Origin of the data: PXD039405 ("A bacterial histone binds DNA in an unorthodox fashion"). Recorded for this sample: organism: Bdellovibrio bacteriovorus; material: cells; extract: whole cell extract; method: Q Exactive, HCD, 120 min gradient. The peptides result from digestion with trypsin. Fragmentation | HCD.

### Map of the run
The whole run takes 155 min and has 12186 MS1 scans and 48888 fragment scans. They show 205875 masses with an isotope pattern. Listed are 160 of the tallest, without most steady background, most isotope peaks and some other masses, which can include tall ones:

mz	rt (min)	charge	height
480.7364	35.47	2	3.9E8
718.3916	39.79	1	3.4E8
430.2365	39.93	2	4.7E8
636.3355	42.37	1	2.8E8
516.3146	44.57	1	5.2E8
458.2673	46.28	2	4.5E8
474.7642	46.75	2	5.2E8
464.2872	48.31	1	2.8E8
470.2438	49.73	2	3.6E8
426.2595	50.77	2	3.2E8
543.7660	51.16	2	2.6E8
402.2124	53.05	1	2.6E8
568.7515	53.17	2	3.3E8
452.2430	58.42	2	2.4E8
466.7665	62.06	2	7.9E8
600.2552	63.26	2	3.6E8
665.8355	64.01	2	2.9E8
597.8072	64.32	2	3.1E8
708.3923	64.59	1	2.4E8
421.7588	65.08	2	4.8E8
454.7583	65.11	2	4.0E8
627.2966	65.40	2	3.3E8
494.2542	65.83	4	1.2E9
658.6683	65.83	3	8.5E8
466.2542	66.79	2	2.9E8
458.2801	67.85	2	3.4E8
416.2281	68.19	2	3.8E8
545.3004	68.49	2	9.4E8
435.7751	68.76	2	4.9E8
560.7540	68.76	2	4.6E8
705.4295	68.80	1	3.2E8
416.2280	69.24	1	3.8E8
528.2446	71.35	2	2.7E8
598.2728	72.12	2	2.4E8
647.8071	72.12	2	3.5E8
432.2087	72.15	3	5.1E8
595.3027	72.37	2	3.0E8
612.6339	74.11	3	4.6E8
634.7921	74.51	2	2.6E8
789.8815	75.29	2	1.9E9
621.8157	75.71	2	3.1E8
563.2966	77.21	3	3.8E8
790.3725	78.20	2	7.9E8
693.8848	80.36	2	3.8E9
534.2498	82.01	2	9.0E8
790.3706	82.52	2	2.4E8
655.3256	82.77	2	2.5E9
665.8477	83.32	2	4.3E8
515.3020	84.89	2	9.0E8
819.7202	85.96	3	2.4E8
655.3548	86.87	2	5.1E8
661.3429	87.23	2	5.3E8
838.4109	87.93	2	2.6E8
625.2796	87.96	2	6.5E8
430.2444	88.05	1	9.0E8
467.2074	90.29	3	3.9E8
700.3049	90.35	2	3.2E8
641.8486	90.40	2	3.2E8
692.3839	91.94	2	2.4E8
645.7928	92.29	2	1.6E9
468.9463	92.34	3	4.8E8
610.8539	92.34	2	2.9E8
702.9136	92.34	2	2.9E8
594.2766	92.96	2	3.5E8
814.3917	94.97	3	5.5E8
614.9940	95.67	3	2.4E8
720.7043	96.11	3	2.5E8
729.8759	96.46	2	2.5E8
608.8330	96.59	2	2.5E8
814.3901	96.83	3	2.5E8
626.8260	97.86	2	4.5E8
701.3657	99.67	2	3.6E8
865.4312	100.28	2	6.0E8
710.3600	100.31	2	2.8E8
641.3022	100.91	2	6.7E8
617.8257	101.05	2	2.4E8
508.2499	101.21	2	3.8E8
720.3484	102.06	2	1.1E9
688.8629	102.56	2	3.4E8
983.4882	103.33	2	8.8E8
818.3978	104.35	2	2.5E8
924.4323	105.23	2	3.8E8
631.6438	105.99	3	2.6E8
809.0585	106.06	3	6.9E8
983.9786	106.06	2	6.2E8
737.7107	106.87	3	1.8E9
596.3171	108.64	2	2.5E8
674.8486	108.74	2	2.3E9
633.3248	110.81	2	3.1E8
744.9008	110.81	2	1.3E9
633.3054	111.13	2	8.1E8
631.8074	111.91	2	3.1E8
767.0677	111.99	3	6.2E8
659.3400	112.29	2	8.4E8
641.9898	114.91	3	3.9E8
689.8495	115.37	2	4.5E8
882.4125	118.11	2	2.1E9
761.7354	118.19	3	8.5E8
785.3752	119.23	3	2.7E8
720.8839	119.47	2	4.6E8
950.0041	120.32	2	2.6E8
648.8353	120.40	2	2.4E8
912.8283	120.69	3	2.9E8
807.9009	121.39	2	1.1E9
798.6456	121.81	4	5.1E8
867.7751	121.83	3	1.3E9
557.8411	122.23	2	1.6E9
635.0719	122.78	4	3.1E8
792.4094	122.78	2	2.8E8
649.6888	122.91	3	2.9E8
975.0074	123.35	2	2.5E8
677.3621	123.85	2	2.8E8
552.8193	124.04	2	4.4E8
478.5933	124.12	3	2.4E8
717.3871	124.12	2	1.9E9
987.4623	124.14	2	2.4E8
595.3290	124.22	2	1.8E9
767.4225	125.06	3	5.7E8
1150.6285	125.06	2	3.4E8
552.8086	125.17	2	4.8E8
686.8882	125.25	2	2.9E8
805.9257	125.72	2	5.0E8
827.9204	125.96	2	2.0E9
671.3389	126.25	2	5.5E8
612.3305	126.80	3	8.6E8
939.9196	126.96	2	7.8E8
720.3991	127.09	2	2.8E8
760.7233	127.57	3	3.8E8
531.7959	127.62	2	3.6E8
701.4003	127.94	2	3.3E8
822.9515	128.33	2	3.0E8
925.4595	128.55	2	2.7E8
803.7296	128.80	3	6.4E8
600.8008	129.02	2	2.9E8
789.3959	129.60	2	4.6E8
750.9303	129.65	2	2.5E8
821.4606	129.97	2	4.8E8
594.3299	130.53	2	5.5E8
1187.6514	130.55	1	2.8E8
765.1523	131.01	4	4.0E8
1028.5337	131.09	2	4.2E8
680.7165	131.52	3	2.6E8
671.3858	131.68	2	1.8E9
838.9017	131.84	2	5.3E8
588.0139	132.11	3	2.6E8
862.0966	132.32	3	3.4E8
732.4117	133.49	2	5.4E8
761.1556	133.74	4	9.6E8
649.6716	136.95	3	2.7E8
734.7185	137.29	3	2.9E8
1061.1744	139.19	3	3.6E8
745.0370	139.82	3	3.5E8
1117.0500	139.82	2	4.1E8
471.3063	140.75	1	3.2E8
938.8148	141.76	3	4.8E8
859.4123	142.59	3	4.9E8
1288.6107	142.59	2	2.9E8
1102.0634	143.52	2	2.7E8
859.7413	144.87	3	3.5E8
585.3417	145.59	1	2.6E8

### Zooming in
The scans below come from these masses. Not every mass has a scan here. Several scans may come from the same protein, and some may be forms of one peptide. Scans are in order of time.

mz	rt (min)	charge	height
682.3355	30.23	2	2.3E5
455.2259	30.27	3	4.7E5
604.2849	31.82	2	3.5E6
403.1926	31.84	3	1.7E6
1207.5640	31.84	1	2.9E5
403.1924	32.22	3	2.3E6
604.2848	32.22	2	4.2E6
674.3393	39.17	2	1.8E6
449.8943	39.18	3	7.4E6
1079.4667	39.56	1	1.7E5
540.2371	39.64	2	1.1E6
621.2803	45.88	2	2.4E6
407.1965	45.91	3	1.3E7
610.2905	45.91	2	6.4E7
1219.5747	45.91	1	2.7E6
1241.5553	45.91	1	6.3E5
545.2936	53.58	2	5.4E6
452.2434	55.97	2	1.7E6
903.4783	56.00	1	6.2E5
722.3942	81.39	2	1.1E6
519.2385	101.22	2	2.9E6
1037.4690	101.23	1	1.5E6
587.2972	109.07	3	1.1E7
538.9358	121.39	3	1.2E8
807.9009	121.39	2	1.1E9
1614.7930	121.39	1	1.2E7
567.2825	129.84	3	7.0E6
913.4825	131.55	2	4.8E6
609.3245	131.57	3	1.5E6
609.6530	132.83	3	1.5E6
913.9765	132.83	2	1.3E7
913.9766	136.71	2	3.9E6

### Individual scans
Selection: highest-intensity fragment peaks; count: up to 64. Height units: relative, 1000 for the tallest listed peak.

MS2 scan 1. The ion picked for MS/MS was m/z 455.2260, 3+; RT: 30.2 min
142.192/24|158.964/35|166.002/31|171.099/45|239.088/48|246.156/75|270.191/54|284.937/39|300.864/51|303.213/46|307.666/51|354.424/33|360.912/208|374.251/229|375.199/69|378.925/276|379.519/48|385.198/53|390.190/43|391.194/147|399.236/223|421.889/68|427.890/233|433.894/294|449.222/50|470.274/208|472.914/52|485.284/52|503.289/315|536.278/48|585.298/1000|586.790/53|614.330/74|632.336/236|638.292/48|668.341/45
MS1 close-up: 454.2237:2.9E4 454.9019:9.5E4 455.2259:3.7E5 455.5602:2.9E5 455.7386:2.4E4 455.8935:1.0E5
Assigned peaks: b5 at 585.298 | y4 at 503.289 | precursor-CH4SO+++ at 433.894 | y5 at 632.336 | y3 at 374.251 | b3 at 399.236 | b4 at 470.274 | y5-H2O at 614.330 | b2 at 270.191 | y4-H2O at 485.284 | y5-H2O++ at 307.666 | precursor-H2O+++ at 449.222 | y2 at 303.213 | y6++ at 390.190
Candidate: RIEADM[+15.9949]EEARK [0.99]
From: Disulfide interchange protein (Bd0789, Q6MPQ8)

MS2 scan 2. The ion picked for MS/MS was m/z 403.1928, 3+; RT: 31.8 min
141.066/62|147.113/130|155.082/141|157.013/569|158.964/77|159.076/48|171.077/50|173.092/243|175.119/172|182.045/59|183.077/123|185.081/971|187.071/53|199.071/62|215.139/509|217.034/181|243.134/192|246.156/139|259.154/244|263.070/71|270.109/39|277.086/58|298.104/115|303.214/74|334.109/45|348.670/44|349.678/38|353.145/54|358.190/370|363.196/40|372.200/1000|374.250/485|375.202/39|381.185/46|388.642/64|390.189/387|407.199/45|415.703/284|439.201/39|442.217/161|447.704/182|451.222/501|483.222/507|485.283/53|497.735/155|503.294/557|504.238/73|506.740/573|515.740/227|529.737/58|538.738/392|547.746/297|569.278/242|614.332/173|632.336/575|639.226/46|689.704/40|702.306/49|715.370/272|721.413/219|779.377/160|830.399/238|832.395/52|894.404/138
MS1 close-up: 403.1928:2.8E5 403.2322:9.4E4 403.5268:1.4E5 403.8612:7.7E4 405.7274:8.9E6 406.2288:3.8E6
Relative to scan 1, the neutral mass is about 156.10 Da lighter. Recurring here: that scan's y2, y3, y4, y5 and y6++. Shifted by that mass: scan 1's b3 to 243.134 (b2 here).
Assigned peaks: y5 at 632.336 | y4 at 503.294 | a2 at 215.139 | y8++ at 483.222 | y8-CH4SO++ at 451.222 | y3 at 374.250 | y9-H2O++ at 538.738 | y6++ at 390.189 | y6-CH4SO++ at 358.190 | y9++ at 547.746 | y7-CH4SO++ at 415.703 | y6-CH4SO at 715.370 | y7-CH4SO at 830.399 | y9-CH4SO++ at 515.740 | b2 at 243.134 | y7++ at 447.704 | y5-H2O at 614.332 | y6 at 779.377 | y7 at 894.404 | y1 at 147.113 | y2 at 303.214 | y4-H2O at 485.283 | y6-H2O++ at 381.185 | ADM[+15.9949] internal at 334.109
Candidate: IEADM[+15.9949]EEARK [0.99]
From: Disulfide interchange protein (Bd0789, Q6MPQ8)

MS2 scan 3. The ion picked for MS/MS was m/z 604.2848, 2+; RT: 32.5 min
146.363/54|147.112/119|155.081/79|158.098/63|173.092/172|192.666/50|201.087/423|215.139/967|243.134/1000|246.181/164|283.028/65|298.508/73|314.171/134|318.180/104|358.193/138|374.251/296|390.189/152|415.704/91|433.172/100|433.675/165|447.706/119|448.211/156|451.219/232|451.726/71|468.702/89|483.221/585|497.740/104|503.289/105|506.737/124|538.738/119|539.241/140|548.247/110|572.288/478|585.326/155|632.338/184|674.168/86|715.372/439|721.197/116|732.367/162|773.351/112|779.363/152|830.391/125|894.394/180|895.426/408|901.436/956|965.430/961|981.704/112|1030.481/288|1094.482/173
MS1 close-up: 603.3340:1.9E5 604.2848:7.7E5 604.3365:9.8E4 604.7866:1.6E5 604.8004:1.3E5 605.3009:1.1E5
Same neutral mass as scan 2, in a different charge state. Shared peaks include scan 2's y3, y4, y5, y6, y6++, y7, y7++ and y8++.
Assigned peaks: b2 at 243.134 | a2 at 215.139 | y8 at 965.430 | y8-CH4SO at 901.436 | y8++ at 483.221 | precursor-CH4SO++ at 572.288 | y6-CH4SO at 715.372 | EA internal at 201.087 | y3 at 374.251 | y9-CH4SO at 1030.481 | y8-CH4SO++ at 451.219 | y5 at 632.338 | y7 at 894.394 | y9 at 1094.482 | EA-CO internal at 173.092 | y6++ at 390.189 | y6 at 779.363 | y9-H2O++ isotope at 539.241 | y6-CH4SO++ at 358.193 | b3 at 314.171 | y9-H2O++ at 538.738 | y1 at 147.112 | y7++ at 447.706 | y4 at 503.289 | y7-CH4SO++ at 415.704
Candidate: IEADM[+15.9949]EEARK [0.99]
From: Disulfide interchange protein (Bd0789, Q6MPQ8)

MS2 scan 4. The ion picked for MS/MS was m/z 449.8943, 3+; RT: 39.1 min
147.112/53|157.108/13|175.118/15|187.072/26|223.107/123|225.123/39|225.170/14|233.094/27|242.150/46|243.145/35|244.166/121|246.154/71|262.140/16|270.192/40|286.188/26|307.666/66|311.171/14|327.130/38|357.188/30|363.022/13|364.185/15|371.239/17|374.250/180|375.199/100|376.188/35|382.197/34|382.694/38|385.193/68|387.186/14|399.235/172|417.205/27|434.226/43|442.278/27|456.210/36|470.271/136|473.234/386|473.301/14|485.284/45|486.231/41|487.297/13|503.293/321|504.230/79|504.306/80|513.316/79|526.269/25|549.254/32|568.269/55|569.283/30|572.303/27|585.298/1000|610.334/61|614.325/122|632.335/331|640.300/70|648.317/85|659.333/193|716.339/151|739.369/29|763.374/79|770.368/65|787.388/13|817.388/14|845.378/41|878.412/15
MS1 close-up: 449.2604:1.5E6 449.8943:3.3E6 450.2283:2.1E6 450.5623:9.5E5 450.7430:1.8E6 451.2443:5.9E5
Compared with scan 1, this peptide measures about 16.00 Da lighter. The peaks in common include scan 1's b2, b3, b4, b5, y3, y4 and y5.
Assigned peaks: b5 at 585.298 | y5 at 632.335 | y4 at 503.293 | y3 at 374.250 | b3 at 399.235 | b6 at 716.339 | b4 at 470.271 | y5-H2O at 614.325 | y6 at 763.374 | y5-H2O++ at 307.666 | b5-NH3 at 568.269 | y1 at 147.112 | y4-H2O at 485.284 | b7 at 845.378 | EEAR internal at 486.231 | b2 at 270.192 | y4-H2O++ at 243.145 | EAR internal at 357.188 | a4 at 442.278 | y2-NH3 at 286.188 | AD internal at 187.072 | a3 at 371.239 | a7 at 817.388
Candidate: RIEADMEEARK [0.99]
From: Disulfide interchange protein (Bd0789, Q6MPQ8)

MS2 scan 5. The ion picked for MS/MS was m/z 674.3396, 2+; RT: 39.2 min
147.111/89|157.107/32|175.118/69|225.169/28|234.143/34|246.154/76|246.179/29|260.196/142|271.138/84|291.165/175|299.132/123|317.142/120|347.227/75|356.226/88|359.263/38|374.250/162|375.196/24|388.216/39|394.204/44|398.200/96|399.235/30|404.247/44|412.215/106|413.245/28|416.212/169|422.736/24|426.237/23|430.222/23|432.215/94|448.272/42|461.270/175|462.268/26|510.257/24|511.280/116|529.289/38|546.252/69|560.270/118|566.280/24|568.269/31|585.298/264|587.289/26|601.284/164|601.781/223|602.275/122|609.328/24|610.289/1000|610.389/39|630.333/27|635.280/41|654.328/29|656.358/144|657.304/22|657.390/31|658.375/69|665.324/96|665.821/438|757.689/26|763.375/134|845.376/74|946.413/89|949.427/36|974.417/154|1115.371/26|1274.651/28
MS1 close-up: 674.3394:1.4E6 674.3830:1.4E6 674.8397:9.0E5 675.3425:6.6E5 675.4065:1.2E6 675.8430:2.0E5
Same neutral mass as scan 4, at another charge and at about the same time. Shared peaks include that scan's b3, b5, b7, y1, y3 and y6.
Assigned peaks: precursor-NH3++ at 665.821 | b5 at 585.298 | b10++ isotope at 601.781 | b10++ at 601.284 | y3 at 374.250 | b8 at 974.417 | y6 at 763.375 | precursor-H2O++ at 665.324 | y1 at 147.111 | b7 at 845.376 | b5-NH3 at 568.269 | b3 at 399.235
Candidate: RIEADMEEARK [0.98]
From: Disulfide interchange protein (Bd0789, Q6MPQ8)

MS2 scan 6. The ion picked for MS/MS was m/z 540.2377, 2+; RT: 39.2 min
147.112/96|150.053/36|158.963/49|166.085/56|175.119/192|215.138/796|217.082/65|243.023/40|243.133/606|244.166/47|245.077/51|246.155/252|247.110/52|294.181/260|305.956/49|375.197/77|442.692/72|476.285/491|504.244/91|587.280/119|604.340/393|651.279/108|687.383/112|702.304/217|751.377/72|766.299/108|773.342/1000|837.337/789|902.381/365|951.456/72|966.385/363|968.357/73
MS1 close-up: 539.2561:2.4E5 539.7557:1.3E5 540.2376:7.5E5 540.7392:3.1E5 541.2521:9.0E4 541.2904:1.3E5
Relative to scan 3, this peptide measures about 128.09 Da lighter. Shared peaks include scan 3's b2. Shifted by that mass: scan 3's y3 to 246.155 (y2 here), y4 to 375.197 (y3 here), y5 to 504.244 (y4 here), y6 to 651.279 (y5 here), y7 to 766.299 (y6 here).
Assigned peaks: y7-CH4SO at 773.342 | a2 at 215.138 | y7 at 837.337 | b2 at 243.133 | y8-CH4SO at 902.381 | y8 at 966.385 | y2 at 246.155 | y6-CH4SO at 702.304 | y1 at 175.119 | y5-CH4SO at 587.280 | y6 at 766.299 | y5 at 651.279 | y4 at 504.244 | y3 at 375.197
Candidate: IEADM[+15.9949]EEAR [0.99]
From: Disulfide interchange protein (Bd0789, Q6MPQ8)

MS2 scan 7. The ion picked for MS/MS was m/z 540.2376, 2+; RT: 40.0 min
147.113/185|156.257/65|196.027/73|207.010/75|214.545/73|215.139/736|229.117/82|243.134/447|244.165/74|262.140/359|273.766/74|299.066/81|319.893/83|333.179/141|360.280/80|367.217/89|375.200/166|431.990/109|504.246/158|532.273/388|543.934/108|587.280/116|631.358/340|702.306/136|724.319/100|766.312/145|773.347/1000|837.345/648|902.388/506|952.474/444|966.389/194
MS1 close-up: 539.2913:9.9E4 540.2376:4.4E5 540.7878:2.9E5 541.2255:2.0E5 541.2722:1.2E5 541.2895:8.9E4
The same precursor as scan 6. Recurring here: that scan's b2, y3, y4, y6, y7 and y8.
Assigned peaks: y7-CH4SO at 773.347 | a2 at 215.139 | y7 at 837.345 | y8-CH4SO at 902.388 | b2 at 243.134 | y8 at 966.389 | y3 at 375.200 | y4 at 504.246 | y6 at 766.312 | y6-CH4SO at 702.306 | y5-CH4SO at 587.280
Candidate: IEADM[+15.9949]EEAR [0.99]
From: Disulfide interchange protein (Bd0789, Q6MPQ8)

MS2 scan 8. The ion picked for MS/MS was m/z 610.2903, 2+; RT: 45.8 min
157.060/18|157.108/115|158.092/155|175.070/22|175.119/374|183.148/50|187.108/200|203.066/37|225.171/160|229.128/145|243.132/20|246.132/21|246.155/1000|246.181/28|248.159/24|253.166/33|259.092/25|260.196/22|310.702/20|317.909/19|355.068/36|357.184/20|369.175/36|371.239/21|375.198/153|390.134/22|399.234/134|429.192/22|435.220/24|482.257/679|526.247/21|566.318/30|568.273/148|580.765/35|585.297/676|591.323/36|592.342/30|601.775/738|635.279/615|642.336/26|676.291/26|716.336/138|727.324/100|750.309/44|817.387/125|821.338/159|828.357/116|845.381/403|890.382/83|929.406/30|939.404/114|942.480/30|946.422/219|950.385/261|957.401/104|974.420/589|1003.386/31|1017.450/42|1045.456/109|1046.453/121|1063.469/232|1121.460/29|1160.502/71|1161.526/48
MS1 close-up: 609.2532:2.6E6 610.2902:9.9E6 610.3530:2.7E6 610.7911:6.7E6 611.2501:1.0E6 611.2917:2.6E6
Relative to scan 4, the neutral mass is about 128.10 Da lighter. The peaks in common include that scan's b3, b5, b6 and b7. Moved by the same mass: that scan's y3 to 246.155 (y2 here), y4 to 375.198 (y3 here), y6 to 635.279 (y5 here).
Assigned peaks: y2 at 246.155 | precursor-NH3++ at 601.775 | b5 at 585.297 | y5 at 635.279 | b8 at 974.420 | b7 at 845.381 | y1 at 175.119 | y8 at 950.385 | y9 at 1063.469 | a8 at 946.422 | y7 at 821.338 | y1-NH3 at 158.092 | y3 at 375.198 | b5-NH3 at 568.273 | y2-NH3 at 229.128 | b6 at 716.336 | b3 at 399.234 | a7 at 817.387 | b9 isotope at 1046.453 | b7-NH3 at 828.357 | y1-H2O at 157.108 | b9 at 1045.456 | b8-NH3 at 957.401 | y6 at 750.309 | b2-NH3 at 253.166 | EE internal at 259.092 | MEE internal at 390.134 | a3 at 371.239 | y3-H2O at 357.184 | IE internal at 243.132
Candidate: RIEADMEEAR [0.99]
From: Disulfide interchange protein (Bd0789, Q6MPQ8)

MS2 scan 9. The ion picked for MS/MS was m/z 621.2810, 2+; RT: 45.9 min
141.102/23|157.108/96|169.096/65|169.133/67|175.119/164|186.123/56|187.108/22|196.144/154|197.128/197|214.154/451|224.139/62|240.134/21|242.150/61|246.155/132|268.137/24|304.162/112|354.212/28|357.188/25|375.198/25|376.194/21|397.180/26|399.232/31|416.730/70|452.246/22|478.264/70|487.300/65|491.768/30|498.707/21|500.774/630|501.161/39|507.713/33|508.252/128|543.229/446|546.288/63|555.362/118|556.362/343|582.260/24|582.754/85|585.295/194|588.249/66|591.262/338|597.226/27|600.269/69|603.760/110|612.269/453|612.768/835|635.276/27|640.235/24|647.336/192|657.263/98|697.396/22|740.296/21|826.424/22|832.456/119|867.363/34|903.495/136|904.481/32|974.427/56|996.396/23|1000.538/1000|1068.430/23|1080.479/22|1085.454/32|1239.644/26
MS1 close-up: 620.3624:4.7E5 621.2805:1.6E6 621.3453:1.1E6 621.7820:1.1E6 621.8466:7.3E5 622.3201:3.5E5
Against scan 8, the neutral mass is about 21.98 Da heavier. Shared peaks include that scan's b3, b5, y1, y2 and y3. Moved by the same mass: that scan's b7 to 867.363, b8 to 996.396, y5 to 657.263, y9 to 1085.454.
Assigned peaks: precursor-NH3++ at 612.768 | precursor-H2O++ at 612.269 | y9++ at 543.229 | b5 at 585.295 | y1 at 175.119 | y2 at 246.155 | y5 at 657.263 | y1-H2O at 157.108 | b7 at 867.363 | y9 at 1085.454 | b3 at 399.232 | y3 at 375.198 | y3-H2O at 357.188 | y5-NH3 at 640.235 | y9-NH3 at 1068.430 | b8 at 996.396 | b8++ at 498.707
Candidate: RIEADMEEAR and a sodium ion in place of a proton (+21.982 Da), position not fixed by the fragments [0.90]
From: Disulfide interchange protein (Bd0789, Q6MPQ8)

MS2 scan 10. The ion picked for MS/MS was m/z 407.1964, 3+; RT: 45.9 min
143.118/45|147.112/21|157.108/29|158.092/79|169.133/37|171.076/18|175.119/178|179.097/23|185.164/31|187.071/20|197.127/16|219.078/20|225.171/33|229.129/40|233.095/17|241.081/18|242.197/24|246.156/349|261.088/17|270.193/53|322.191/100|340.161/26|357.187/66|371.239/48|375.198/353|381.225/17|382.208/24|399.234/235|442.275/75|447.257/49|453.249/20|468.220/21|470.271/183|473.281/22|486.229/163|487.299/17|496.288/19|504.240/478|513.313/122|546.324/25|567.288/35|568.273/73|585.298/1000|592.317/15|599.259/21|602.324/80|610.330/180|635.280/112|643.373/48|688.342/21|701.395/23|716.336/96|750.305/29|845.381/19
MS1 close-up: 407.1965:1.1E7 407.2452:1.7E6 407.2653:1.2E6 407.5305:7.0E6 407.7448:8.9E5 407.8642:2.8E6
Same neutral mass as scan 8, at another charge and at about the same time. Recurring here: scan 8's b5, b6, b7, y1, y2, y3, y5 and y6.
Assigned peaks: b5 at 585.298 | y4 at 504.240 | y3 at 375.198 | y2 at 246.156 | b3 at 399.234 | b4 at 470.271 | y1 at 175.119 | y4-H2O at 486.229 | y5 at 635.280 | b6 at 716.336 | y1-NH3 at 158.092 | a4 at 442.275 | b5-NH3 at 568.273 | y3-H2O at 357.187 | b2 at 270.193 | a3 at 371.239 | y2-NH3 at 229.129 | b5-H2O at 567.288 | y6 at 750.305 | y1-H2O at 157.108 | b3-NH3 at 382.208 | a2 at 242.197 | y3-H2O++ at 179.097 | a6 at 688.342 | b4-NH3 at 453.249 | AD internal at 187.071 | b7 at 845.381 | ME-CO internal at 233.095 | ME internal at 261.088 | b3-H2O at 381.225
Candidate: RIEADMEEAR [0.99]
From: Disulfide interchange protein (Bd0789, Q6MPQ8)

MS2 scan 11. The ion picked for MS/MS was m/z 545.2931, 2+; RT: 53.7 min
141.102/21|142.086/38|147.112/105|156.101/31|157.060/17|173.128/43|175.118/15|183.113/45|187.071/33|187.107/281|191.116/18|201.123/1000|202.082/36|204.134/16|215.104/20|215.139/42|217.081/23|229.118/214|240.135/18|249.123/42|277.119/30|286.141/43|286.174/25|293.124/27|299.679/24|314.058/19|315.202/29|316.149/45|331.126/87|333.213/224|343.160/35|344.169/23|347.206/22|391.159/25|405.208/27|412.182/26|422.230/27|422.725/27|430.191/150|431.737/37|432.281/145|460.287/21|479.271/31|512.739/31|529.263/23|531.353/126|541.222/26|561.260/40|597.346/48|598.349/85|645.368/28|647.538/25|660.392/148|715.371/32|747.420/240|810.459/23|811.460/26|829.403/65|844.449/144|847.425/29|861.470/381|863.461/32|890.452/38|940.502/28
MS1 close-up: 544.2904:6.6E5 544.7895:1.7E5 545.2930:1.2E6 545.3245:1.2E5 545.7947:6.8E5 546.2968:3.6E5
Assigned peaks: a2 at 201.123 | y7 at 861.470 | y6 at 747.420 | y2 at 333.213 | b2 at 229.118 | b4 at 430.191 | y5 at 660.392 | y3 at 432.281 | y4 at 531.353 | y1 at 147.112 | NSE internal at 331.126 | SEV internal at 316.149 | NS internal at 202.082 | b3 at 343.160 | y8-NH3++ at 479.271 | y2-H2O at 315.202 | y7-H2O++ at 422.230 | y7-NH3++ at 422.725 | b4-H2O at 412.182 | b5-H2O at 541.222 | VK[+58.0055] internal at 286.174 | SE internal at 217.081
Candidate: DLNSEVVK[+58.0055]K [0.70] or something unlisted [0.30]
From: Disulfide interchange protein (Bd0789, Q6MPQ8), if the peptide is right

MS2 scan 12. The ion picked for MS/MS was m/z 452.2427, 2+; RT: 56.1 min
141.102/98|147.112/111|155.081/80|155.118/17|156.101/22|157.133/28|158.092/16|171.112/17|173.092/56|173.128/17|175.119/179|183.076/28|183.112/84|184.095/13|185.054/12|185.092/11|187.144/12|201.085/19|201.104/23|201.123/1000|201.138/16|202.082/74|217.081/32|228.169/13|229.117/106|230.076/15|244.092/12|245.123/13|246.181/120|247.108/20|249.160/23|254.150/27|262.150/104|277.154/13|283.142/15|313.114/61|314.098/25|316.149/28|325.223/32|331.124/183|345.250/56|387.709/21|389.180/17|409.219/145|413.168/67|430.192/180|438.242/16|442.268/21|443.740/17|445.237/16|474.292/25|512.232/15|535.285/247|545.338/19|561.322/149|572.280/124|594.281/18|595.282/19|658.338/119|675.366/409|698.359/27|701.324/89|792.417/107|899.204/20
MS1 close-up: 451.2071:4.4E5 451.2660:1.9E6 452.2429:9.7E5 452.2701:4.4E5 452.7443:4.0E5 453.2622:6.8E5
Assigned peaks: a2 at 201.123 | y6 at 675.366 | NSE internal at 331.124 | b4 at 430.192 | y5 at 561.322 | y2 at 246.181 | y6-NH3 at 658.338 | y1 at 147.112 | b2 at 229.117 | NS internal at 202.082 | b4-NH3 at 413.168 | NSE-H2O internal at 313.114 | y3 at 345.250 | SE internal at 217.081 | SEV internal at 316.149 | y4 at 474.292 | y2-H2O at 228.169
Candidate: DLNSEVVK [0.99]
From: Disulfide interchange protein (Bd0789, Q6MPQ8)

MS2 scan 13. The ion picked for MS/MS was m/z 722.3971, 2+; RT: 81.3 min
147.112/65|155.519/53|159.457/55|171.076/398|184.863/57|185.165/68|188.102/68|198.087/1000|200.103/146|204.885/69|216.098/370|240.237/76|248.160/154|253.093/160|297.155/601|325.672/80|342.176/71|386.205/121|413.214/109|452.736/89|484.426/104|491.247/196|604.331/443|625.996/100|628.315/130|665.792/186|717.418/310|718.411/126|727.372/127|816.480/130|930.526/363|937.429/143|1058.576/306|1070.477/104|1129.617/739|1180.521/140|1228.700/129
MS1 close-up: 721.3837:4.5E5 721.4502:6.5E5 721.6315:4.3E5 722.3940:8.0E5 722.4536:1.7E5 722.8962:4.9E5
Assigned peaks: none made
Candidate: not identified

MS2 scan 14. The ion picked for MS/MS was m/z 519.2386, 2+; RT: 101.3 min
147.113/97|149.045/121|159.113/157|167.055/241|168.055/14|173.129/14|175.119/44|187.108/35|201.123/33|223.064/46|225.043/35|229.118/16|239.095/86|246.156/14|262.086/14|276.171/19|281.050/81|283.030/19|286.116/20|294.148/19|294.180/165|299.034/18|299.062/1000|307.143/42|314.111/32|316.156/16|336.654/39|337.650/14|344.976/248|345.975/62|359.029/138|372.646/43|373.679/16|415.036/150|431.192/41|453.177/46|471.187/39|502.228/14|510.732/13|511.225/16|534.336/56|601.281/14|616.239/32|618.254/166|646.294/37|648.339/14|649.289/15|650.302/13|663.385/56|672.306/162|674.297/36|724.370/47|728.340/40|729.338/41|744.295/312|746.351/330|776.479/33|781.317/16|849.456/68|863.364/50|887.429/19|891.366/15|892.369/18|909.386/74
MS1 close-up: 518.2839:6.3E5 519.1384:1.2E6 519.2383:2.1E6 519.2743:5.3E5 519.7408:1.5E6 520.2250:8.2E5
Assigned peaks: y6 at 746.351 | b7 at 744.295 | y2 at 294.180 | y1 at 147.113 | PFAD[+21.9819] internal at 453.177 | y3 at 431.192 | y6-H2O at 728.340 | y2-H2O at 276.171 | y6++ at 373.679 | b8 at 891.366 | y4 at 502.228 | precursor-NH3++ at 510.732
Candidate: GAYPFADFK, carrying a sodium ion in place of a proton (+21.982 Da) at an undetermined site [0.90]
From: Disulfide interchange protein (Bd0789, Q6MPQ8)

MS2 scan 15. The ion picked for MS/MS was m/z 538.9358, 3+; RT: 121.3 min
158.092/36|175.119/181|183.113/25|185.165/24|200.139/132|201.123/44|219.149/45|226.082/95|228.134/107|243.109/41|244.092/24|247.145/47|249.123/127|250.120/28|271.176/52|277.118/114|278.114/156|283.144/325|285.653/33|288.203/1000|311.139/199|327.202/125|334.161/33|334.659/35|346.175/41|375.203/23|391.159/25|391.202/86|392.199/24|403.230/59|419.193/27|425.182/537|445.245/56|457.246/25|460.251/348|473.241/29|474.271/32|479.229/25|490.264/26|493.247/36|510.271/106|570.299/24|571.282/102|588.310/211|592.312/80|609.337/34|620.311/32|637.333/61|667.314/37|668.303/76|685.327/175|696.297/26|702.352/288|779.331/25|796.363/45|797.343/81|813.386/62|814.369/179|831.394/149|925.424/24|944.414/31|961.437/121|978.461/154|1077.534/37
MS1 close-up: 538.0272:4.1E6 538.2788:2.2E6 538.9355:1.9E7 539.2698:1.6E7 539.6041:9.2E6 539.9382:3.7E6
Assigned peaks: y2 at 288.203 | b3 at 425.182 | y4 at 460.251 | a2 at 283.144 | y6 at 702.352 | y5 at 588.310 | b2 at 311.139 | y1 at 175.119 | y7-NH3 at 814.369 | y6-NH3 at 685.327 | YN internal at 278.114 | y8 at 978.461 | y7 at 831.394 | NL-CO internal at 200.139 | FE-CO internal at 249.123 | NLV internal at 327.202 | y8-NH3 at 961.437 | FE internal at 277.118 | NL internal at 228.134 | y5-NH3 at 571.282 | EN-H2O internal at 226.082 | y7-H2O at 813.386 | b5 at 637.333 | y3 at 403.230 | y2-NH3 at 271.176 | VF internal at 247.145 | VF-CO internal at 219.149 | NQ internal at 243.109 | y9 at 1077.534 | y1-NH3 at 158.092 | a5 at 609.337 | y5-H2O++ at 285.653 | b5-NH3 at 620.311 | NLVF internal at 474.271 | YN-CO internal at 250.120 | YNLV internal at 490.264 | FEN internal at 391.159 | EN internal at 244.092 | y5-H2O at 570.299
Candidate: FYNLVFENQGDLR [0.99]
From: Disulfide interchange protein (Bd0789, Q6MPQ8)

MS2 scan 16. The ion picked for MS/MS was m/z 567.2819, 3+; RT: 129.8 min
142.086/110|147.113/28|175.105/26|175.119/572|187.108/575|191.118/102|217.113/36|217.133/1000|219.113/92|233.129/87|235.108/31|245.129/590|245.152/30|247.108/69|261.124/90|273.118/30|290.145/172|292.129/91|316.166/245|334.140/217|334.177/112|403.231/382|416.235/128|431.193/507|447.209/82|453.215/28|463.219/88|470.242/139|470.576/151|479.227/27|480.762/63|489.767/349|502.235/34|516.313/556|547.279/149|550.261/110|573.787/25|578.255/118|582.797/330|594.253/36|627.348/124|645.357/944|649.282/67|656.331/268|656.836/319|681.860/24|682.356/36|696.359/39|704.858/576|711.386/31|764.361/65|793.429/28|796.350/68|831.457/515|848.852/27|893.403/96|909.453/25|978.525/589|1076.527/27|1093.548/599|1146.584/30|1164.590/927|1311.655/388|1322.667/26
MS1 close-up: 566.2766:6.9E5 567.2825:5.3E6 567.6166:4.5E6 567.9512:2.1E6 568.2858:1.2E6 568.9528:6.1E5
Compared with scan 14, the neutral mass is about 662.36 Da heavier. Moved by the same mass, divided by the ion's charge: scan 14's y3 to 1093.548 (y8 here), y4 to 1164.590 (y9 here), y6++ to 704.858 (y11++ here).
Assigned peaks: PF-CO internal at 217.133 | y5 at 645.357 | y9 at 1164.590 | y8 at 1093.548 | PF internal at 245.129 | y7 at 978.525 | y11++ at 704.858 | y1 at 175.119 | y4 at 516.313 | y6 at 831.457 | PFAD internal at 431.193 | y10 at 1311.655 | y3 at 403.231 | y7++ at 489.767 | y9++ at 582.797 | y10++ isotope at 656.836 | y10++ at 656.331 | PFA internal at 316.166 | FAD internal at 334.140 | y2 at 290.145 | y11+++ isotope at 470.576 | y8++ at 547.279 | y11+++ at 470.242 | y6++ at 416.235 | y5-H2O at 627.348 | FK[+58.0055] internal at 334.177 | FA-CO internal at 191.118 | FA internal at 219.113 | b3 at 292.129 | YP internal at 261.124 | FK[+58.0055]E internal at 463.219 | YP-CO internal at 233.129 | PFADFK[+58.0055] internal at 764.361 | y7-H2O++ at 480.762 | AY internal at 235.108 | y2-NH3 at 273.118 | y9-H2O at 1146.584 | y8-NH3 at 1076.527 | AYPF internal at 479.227 | y9-H2O++ at 573.787
Candidate: GAYPFADFK[+58.0055]EIIDR [0.75] or something unlisted [0.25]
From: Disulfide interchange protein (Bd0789, Q6MPQ8), if the peptide is right

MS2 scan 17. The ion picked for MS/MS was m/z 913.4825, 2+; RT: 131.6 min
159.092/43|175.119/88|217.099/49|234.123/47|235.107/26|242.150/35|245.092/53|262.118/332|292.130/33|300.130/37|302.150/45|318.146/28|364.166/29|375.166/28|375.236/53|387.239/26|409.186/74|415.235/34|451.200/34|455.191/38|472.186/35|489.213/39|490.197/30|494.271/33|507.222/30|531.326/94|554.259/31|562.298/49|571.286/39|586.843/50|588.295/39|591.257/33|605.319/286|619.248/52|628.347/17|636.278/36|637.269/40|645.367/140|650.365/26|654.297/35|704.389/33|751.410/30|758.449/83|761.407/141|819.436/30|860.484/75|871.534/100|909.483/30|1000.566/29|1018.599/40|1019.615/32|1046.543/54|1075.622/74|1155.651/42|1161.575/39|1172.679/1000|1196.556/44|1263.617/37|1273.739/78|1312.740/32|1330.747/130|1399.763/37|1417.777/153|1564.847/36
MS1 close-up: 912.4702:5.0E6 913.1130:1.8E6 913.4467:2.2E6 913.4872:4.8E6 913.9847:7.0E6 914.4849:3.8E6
Assigned peaks: y11 at 1172.679 | b2 at 262.118 | y14 at 1417.777 | y6 at 645.367 | y13 at 1330.747 | y8 at 871.534 | y5 at 531.326 | y1 at 175.119 | y7 at 758.449 | y12 at 1273.739 | y10 at 1075.622 | b3 at 409.186 | y3 at 375.236 | b2-NH3 at 245.092 | y11++ at 586.843 | FS-H2O internal at 217.099 | a2 at 234.123 | PGF internal at 302.150 | y11-NH3 at 1155.651 | b6-NH3 at 637.269 | y9 at 1018.599 | y14-H2O at 1399.763 | b6-H2O at 636.278 | y15 at 1564.847 | PGFL internal at 415.235 | FSG internal at 292.130 | y13-H2O at 1312.740 | FS internal at 235.107 | y6-NH3 at 628.347
Candidate: FNFSGTPGFLINGVSLR [0.99]
From: Disulfide interchange protein (Bd0789, Q6MPQ8)

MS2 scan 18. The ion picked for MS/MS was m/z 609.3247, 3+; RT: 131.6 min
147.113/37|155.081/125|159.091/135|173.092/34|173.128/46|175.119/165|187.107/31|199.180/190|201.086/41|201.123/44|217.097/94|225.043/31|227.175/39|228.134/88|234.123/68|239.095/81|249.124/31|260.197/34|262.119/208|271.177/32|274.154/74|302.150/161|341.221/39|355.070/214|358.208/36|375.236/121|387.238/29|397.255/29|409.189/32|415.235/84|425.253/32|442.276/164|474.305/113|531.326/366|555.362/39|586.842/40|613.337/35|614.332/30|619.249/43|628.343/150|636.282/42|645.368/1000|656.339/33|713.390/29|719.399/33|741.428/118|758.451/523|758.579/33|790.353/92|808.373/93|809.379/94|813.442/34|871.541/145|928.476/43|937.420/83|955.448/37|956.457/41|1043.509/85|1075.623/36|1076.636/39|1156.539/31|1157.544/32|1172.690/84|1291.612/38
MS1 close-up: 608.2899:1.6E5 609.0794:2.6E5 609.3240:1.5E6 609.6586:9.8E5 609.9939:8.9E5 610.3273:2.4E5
Same neutral mass as scan 17, in a different charge state and at about the same time. Recurring here: that scan's y3, y5, y6, y7, y8, y10, y11 and y11++.
Assigned peaks: y6 at 645.368 | y7 at 758.451 | y5 at 531.326 | b2 at 262.119 | LI-CO internal at 199.180 | y1 at 175.119 | PGF internal at 302.150 | y6-NH3 at 628.343 | y8 at 871.541 | PG internal at 155.081 | y3 at 375.236 | y7-NH3 at 741.428 | y4 at 474.305 | b8 isotope at 809.379 | b8 at 808.373 | b8-H2O at 790.353 | IN internal at 228.134 | y11 at 1172.690 | PGFL internal at 415.235 | b9-H2O at 937.420 | a2 at 234.123 | SL-CO internal at 173.128 | SL internal at 201.123 | b6-H2O at 636.282 | b9 isotope at 956.457 | y11++ at 586.842 | y10 isotope at 1076.636 | LIN internal at 341.221 | LI internal at 227.175 | b9 at 955.448 | y3-NH3 at 358.208 | y10 at 1075.623 | y2-NH3 at 271.177 | b3 at 409.189 | VS internal at 187.107
Candidate: FNFSGTPGFLINGVSLR [0.99]
From: Disulfide interchange protein (Bd0789, Q6MPQ8)

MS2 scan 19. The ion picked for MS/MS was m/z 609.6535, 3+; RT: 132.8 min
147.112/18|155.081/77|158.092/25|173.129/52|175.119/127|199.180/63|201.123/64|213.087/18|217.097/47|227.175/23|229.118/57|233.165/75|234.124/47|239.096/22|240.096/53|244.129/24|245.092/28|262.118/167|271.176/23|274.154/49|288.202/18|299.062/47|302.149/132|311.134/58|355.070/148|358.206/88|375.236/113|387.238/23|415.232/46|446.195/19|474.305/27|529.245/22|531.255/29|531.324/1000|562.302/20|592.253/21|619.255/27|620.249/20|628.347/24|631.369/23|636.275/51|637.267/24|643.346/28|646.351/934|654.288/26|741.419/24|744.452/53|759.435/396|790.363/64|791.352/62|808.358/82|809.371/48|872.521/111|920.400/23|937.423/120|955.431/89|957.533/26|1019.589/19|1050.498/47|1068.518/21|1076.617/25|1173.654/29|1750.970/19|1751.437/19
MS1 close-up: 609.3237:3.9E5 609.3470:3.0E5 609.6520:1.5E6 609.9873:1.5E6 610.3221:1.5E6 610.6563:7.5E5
Against scan 18, this peptide measures about 0.99 Da heavier. The peaks in common include scan 18's b2, b8, b9, y1, y3, y4 and y5. Shifted by that mass: that scan's y6 to 646.351, y7 to 759.435, y8 to 872.521, y10 to 1076.617, y11 to 1173.654.
Assigned peaks: y5 at 531.324 | y6 at 646.351 | y7 at 759.435 | b2 at 262.118 | PGF internal at 302.149 | y1 at 175.119 | b9-H2O at 937.423 | y3 at 375.236 | y8 at 872.521 | b9 at 955.431 | y3-NH3 at 358.206 | b8 at 808.358 | PG internal at 155.081 | SL internal at 201.123 | LI-CO internal at 199.180 | IN[+0.9840] internal at 229.118 | SL-CO internal at 173.129 | b6-H2O at 636.275 | b10-H2O at 1050.498 | a2 at 234.124 | PGFL internal at 415.232 | y11 at 1173.654 | b2-NH3 at 245.092 | PGFLIN[+0.9840] internal at 643.346 | y4 at 474.305 | b6 at 654.288 | y1-NH3 at 158.092 | y10 at 1076.617 | y6-H2O at 628.347 | b6-NH3 at 637.267 | GVS internal at 244.129 | y7-H2O at 741.419 | y2-NH3 at 271.176 | LI internal at 227.175 | b10 at 1068.518 | y9 at 1019.589 | y2 at 288.202
Candidate: FNFSGTPGFLIN[+0.9840]GVSLR [0.99]
From: Disulfide interchange protein (Bd0789, Q6MPQ8)

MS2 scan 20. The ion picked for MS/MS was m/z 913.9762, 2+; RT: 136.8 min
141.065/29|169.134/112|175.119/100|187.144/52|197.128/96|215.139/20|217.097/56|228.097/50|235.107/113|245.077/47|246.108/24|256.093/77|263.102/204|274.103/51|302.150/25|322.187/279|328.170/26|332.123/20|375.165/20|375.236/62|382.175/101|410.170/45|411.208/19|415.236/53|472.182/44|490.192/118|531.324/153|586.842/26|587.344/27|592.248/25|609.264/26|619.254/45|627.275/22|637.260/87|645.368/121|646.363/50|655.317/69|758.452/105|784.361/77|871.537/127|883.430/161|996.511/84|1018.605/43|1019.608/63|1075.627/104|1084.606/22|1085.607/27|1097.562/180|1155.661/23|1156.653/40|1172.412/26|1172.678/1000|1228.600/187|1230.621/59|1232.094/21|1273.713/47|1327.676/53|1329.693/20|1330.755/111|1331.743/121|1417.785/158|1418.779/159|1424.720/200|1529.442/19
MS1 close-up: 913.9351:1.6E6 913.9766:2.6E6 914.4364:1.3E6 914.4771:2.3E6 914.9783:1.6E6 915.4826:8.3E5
The same neutral mass as scan 19, at another charge, but 4 min later. A modification may sit on another residue here, which would move the fragments between the two sites. Shared peaks include that scan's y1, y3 and y5.
Assigned peaks: y11 at 1172.678 | b2 at 263.102 | y14 isotope at 1418.779 | y14 at 1417.785 | y5 at 531.324 | y8 at 871.537 | y6 at 645.368 | a2 at 235.107 | y13 at 1330.755 | y7 at 758.452 | y10 at 1075.627 | a3 at 382.175 | y1 at 175.119 | b6-H2O at 637.260 | y3 at 375.236 | PGFL internal at 415.236 | SGT-H2O internal at 228.097 | b3 at 410.170 | y9 at 1018.605 | y11++ isotope at 587.344 | y11++ at 586.842 | PGF internal at 302.150 | SGT internal at 246.108 | y11-NH3 at 1155.661
Candidate: FN[+0.9840]FSGTPGFLINGVSLR [0.98]
From: Disulfide interchange protein (Bd0789, Q6MPQ8)

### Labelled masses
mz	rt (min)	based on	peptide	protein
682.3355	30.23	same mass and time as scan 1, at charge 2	RIEADM[+15.9949]EEARK	Disulfide interchange protein (Q6MPQ8)
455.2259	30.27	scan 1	RIEADM[+15.9949]EEARK	Disulfide interchange protein (Q6MPQ8)
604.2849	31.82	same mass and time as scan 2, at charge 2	IEADM[+15.9949]EEARK	Disulfide interchange protein (Q6MPQ8)
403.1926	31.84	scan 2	IEADM[+15.9949]EEARK	Disulfide interchange protein (Q6MPQ8)
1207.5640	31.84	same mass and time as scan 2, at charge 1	IEADM[+15.9949]EEARK	Disulfide interchange protein (Q6MPQ8)
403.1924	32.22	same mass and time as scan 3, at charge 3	IEADM[+15.9949]EEARK	Disulfide interchange protein (Q6MPQ8)
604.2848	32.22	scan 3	IEADM[+15.9949]EEARK	Disulfide interchange protein (Q6MPQ8)
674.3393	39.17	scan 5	RIEADMEEARK	Disulfide interchange protein (Q6MPQ8)
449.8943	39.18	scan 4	RIEADMEEARK	Disulfide interchange protein (Q6MPQ8)
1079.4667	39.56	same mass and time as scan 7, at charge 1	IEADM[+15.9949]EEAR	Disulfide interchange protein (Q6MPQ8)
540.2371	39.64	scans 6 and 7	IEADM[+15.9949]EEAR	Disulfide interchange protein (Q6MPQ8)
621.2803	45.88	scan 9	RIEADMEEAR + a sodium ion in place of a proton (+21.982 Da) (site open)	Disulfide interchange protein (Q6MPQ8)
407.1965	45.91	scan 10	RIEADMEEAR	Disulfide interchange protein (Q6MPQ8)
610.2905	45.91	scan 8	RIEADMEEAR	Disulfide interchange protein (Q6MPQ8)
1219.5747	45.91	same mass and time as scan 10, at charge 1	RIEADMEEAR	Disulfide interchange protein (Q6MPQ8)
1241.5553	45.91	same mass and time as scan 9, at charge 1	RIEADMEEAR with a sodium ion in place of a proton (+21.982 Da) (unlocalised)	Disulfide interchange protein (Q6MPQ8)
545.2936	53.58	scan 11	DLNSEVVK[+58.0055]K (uncertain)	Disulfide interchange protein (Q6MPQ8), if the peptide is right
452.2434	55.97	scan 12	DLNSEVVK	Disulfide interchange protein (Q6MPQ8)
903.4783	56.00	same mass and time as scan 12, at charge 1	DLNSEVVK	Disulfide interchange protein (Q6MPQ8)
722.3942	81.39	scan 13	not assigned	-
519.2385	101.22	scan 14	GAYPFADFK + a sodium ion in place of a proton (+21.982 Da) (site open)	Disulfide interchange protein (Q6MPQ8)
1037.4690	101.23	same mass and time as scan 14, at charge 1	GAYPFADFK with a sodium ion in place of a proton (+21.982 Da); the site is not settled	Disulfide interchange protein (Q6MPQ8)
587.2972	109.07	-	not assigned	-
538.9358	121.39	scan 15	FYNLVFENQGDLR	Disulfide interchange protein (Q6MPQ8)
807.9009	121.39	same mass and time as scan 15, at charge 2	FYNLVFENQGDLR	Disulfide interchange protein (Q6MPQ8)
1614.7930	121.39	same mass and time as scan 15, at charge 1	FYNLVFENQGDLR	Disulfide interchange protein (Q6MPQ8)
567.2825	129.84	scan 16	GAYPFADFK[+58.0055]EIIDR (uncertain)	Disulfide interchange protein (Q6MPQ8), if the peptide is right
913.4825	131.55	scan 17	FNFSGTPGFLINGVSLR	Disulfide interchange protein (Q6MPQ8)
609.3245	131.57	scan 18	FNFSGTPGFLINGVSLR	Disulfide interchange protein (Q6MPQ8)
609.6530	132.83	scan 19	FNFSGTPGFLIN[+0.9840]GVSLR	Disulfide interchange protein (Q6MPQ8)
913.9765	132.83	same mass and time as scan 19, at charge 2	FNFSGTPGFLIN[+0.9840]GVSLR	Disulfide interchange protein (Q6MPQ8)
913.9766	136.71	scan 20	FN[+0.9840]FSGTPGFLINGVSLR	Disulfide interchange protein (Q6MPQ8)

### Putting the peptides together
- Scans 1, 2, 3, 4, 5, 6, 7, 8, 9, 10, 12, 14, 15, 17, 18, 19 and 20: 8 peptides of Disulfide interchange protein (Bd0789, Q6MPQ8). These scans cover residues 168-180, 204-211 and 213-249 of its 260 residues. Scans 11 and 16 may belong here too.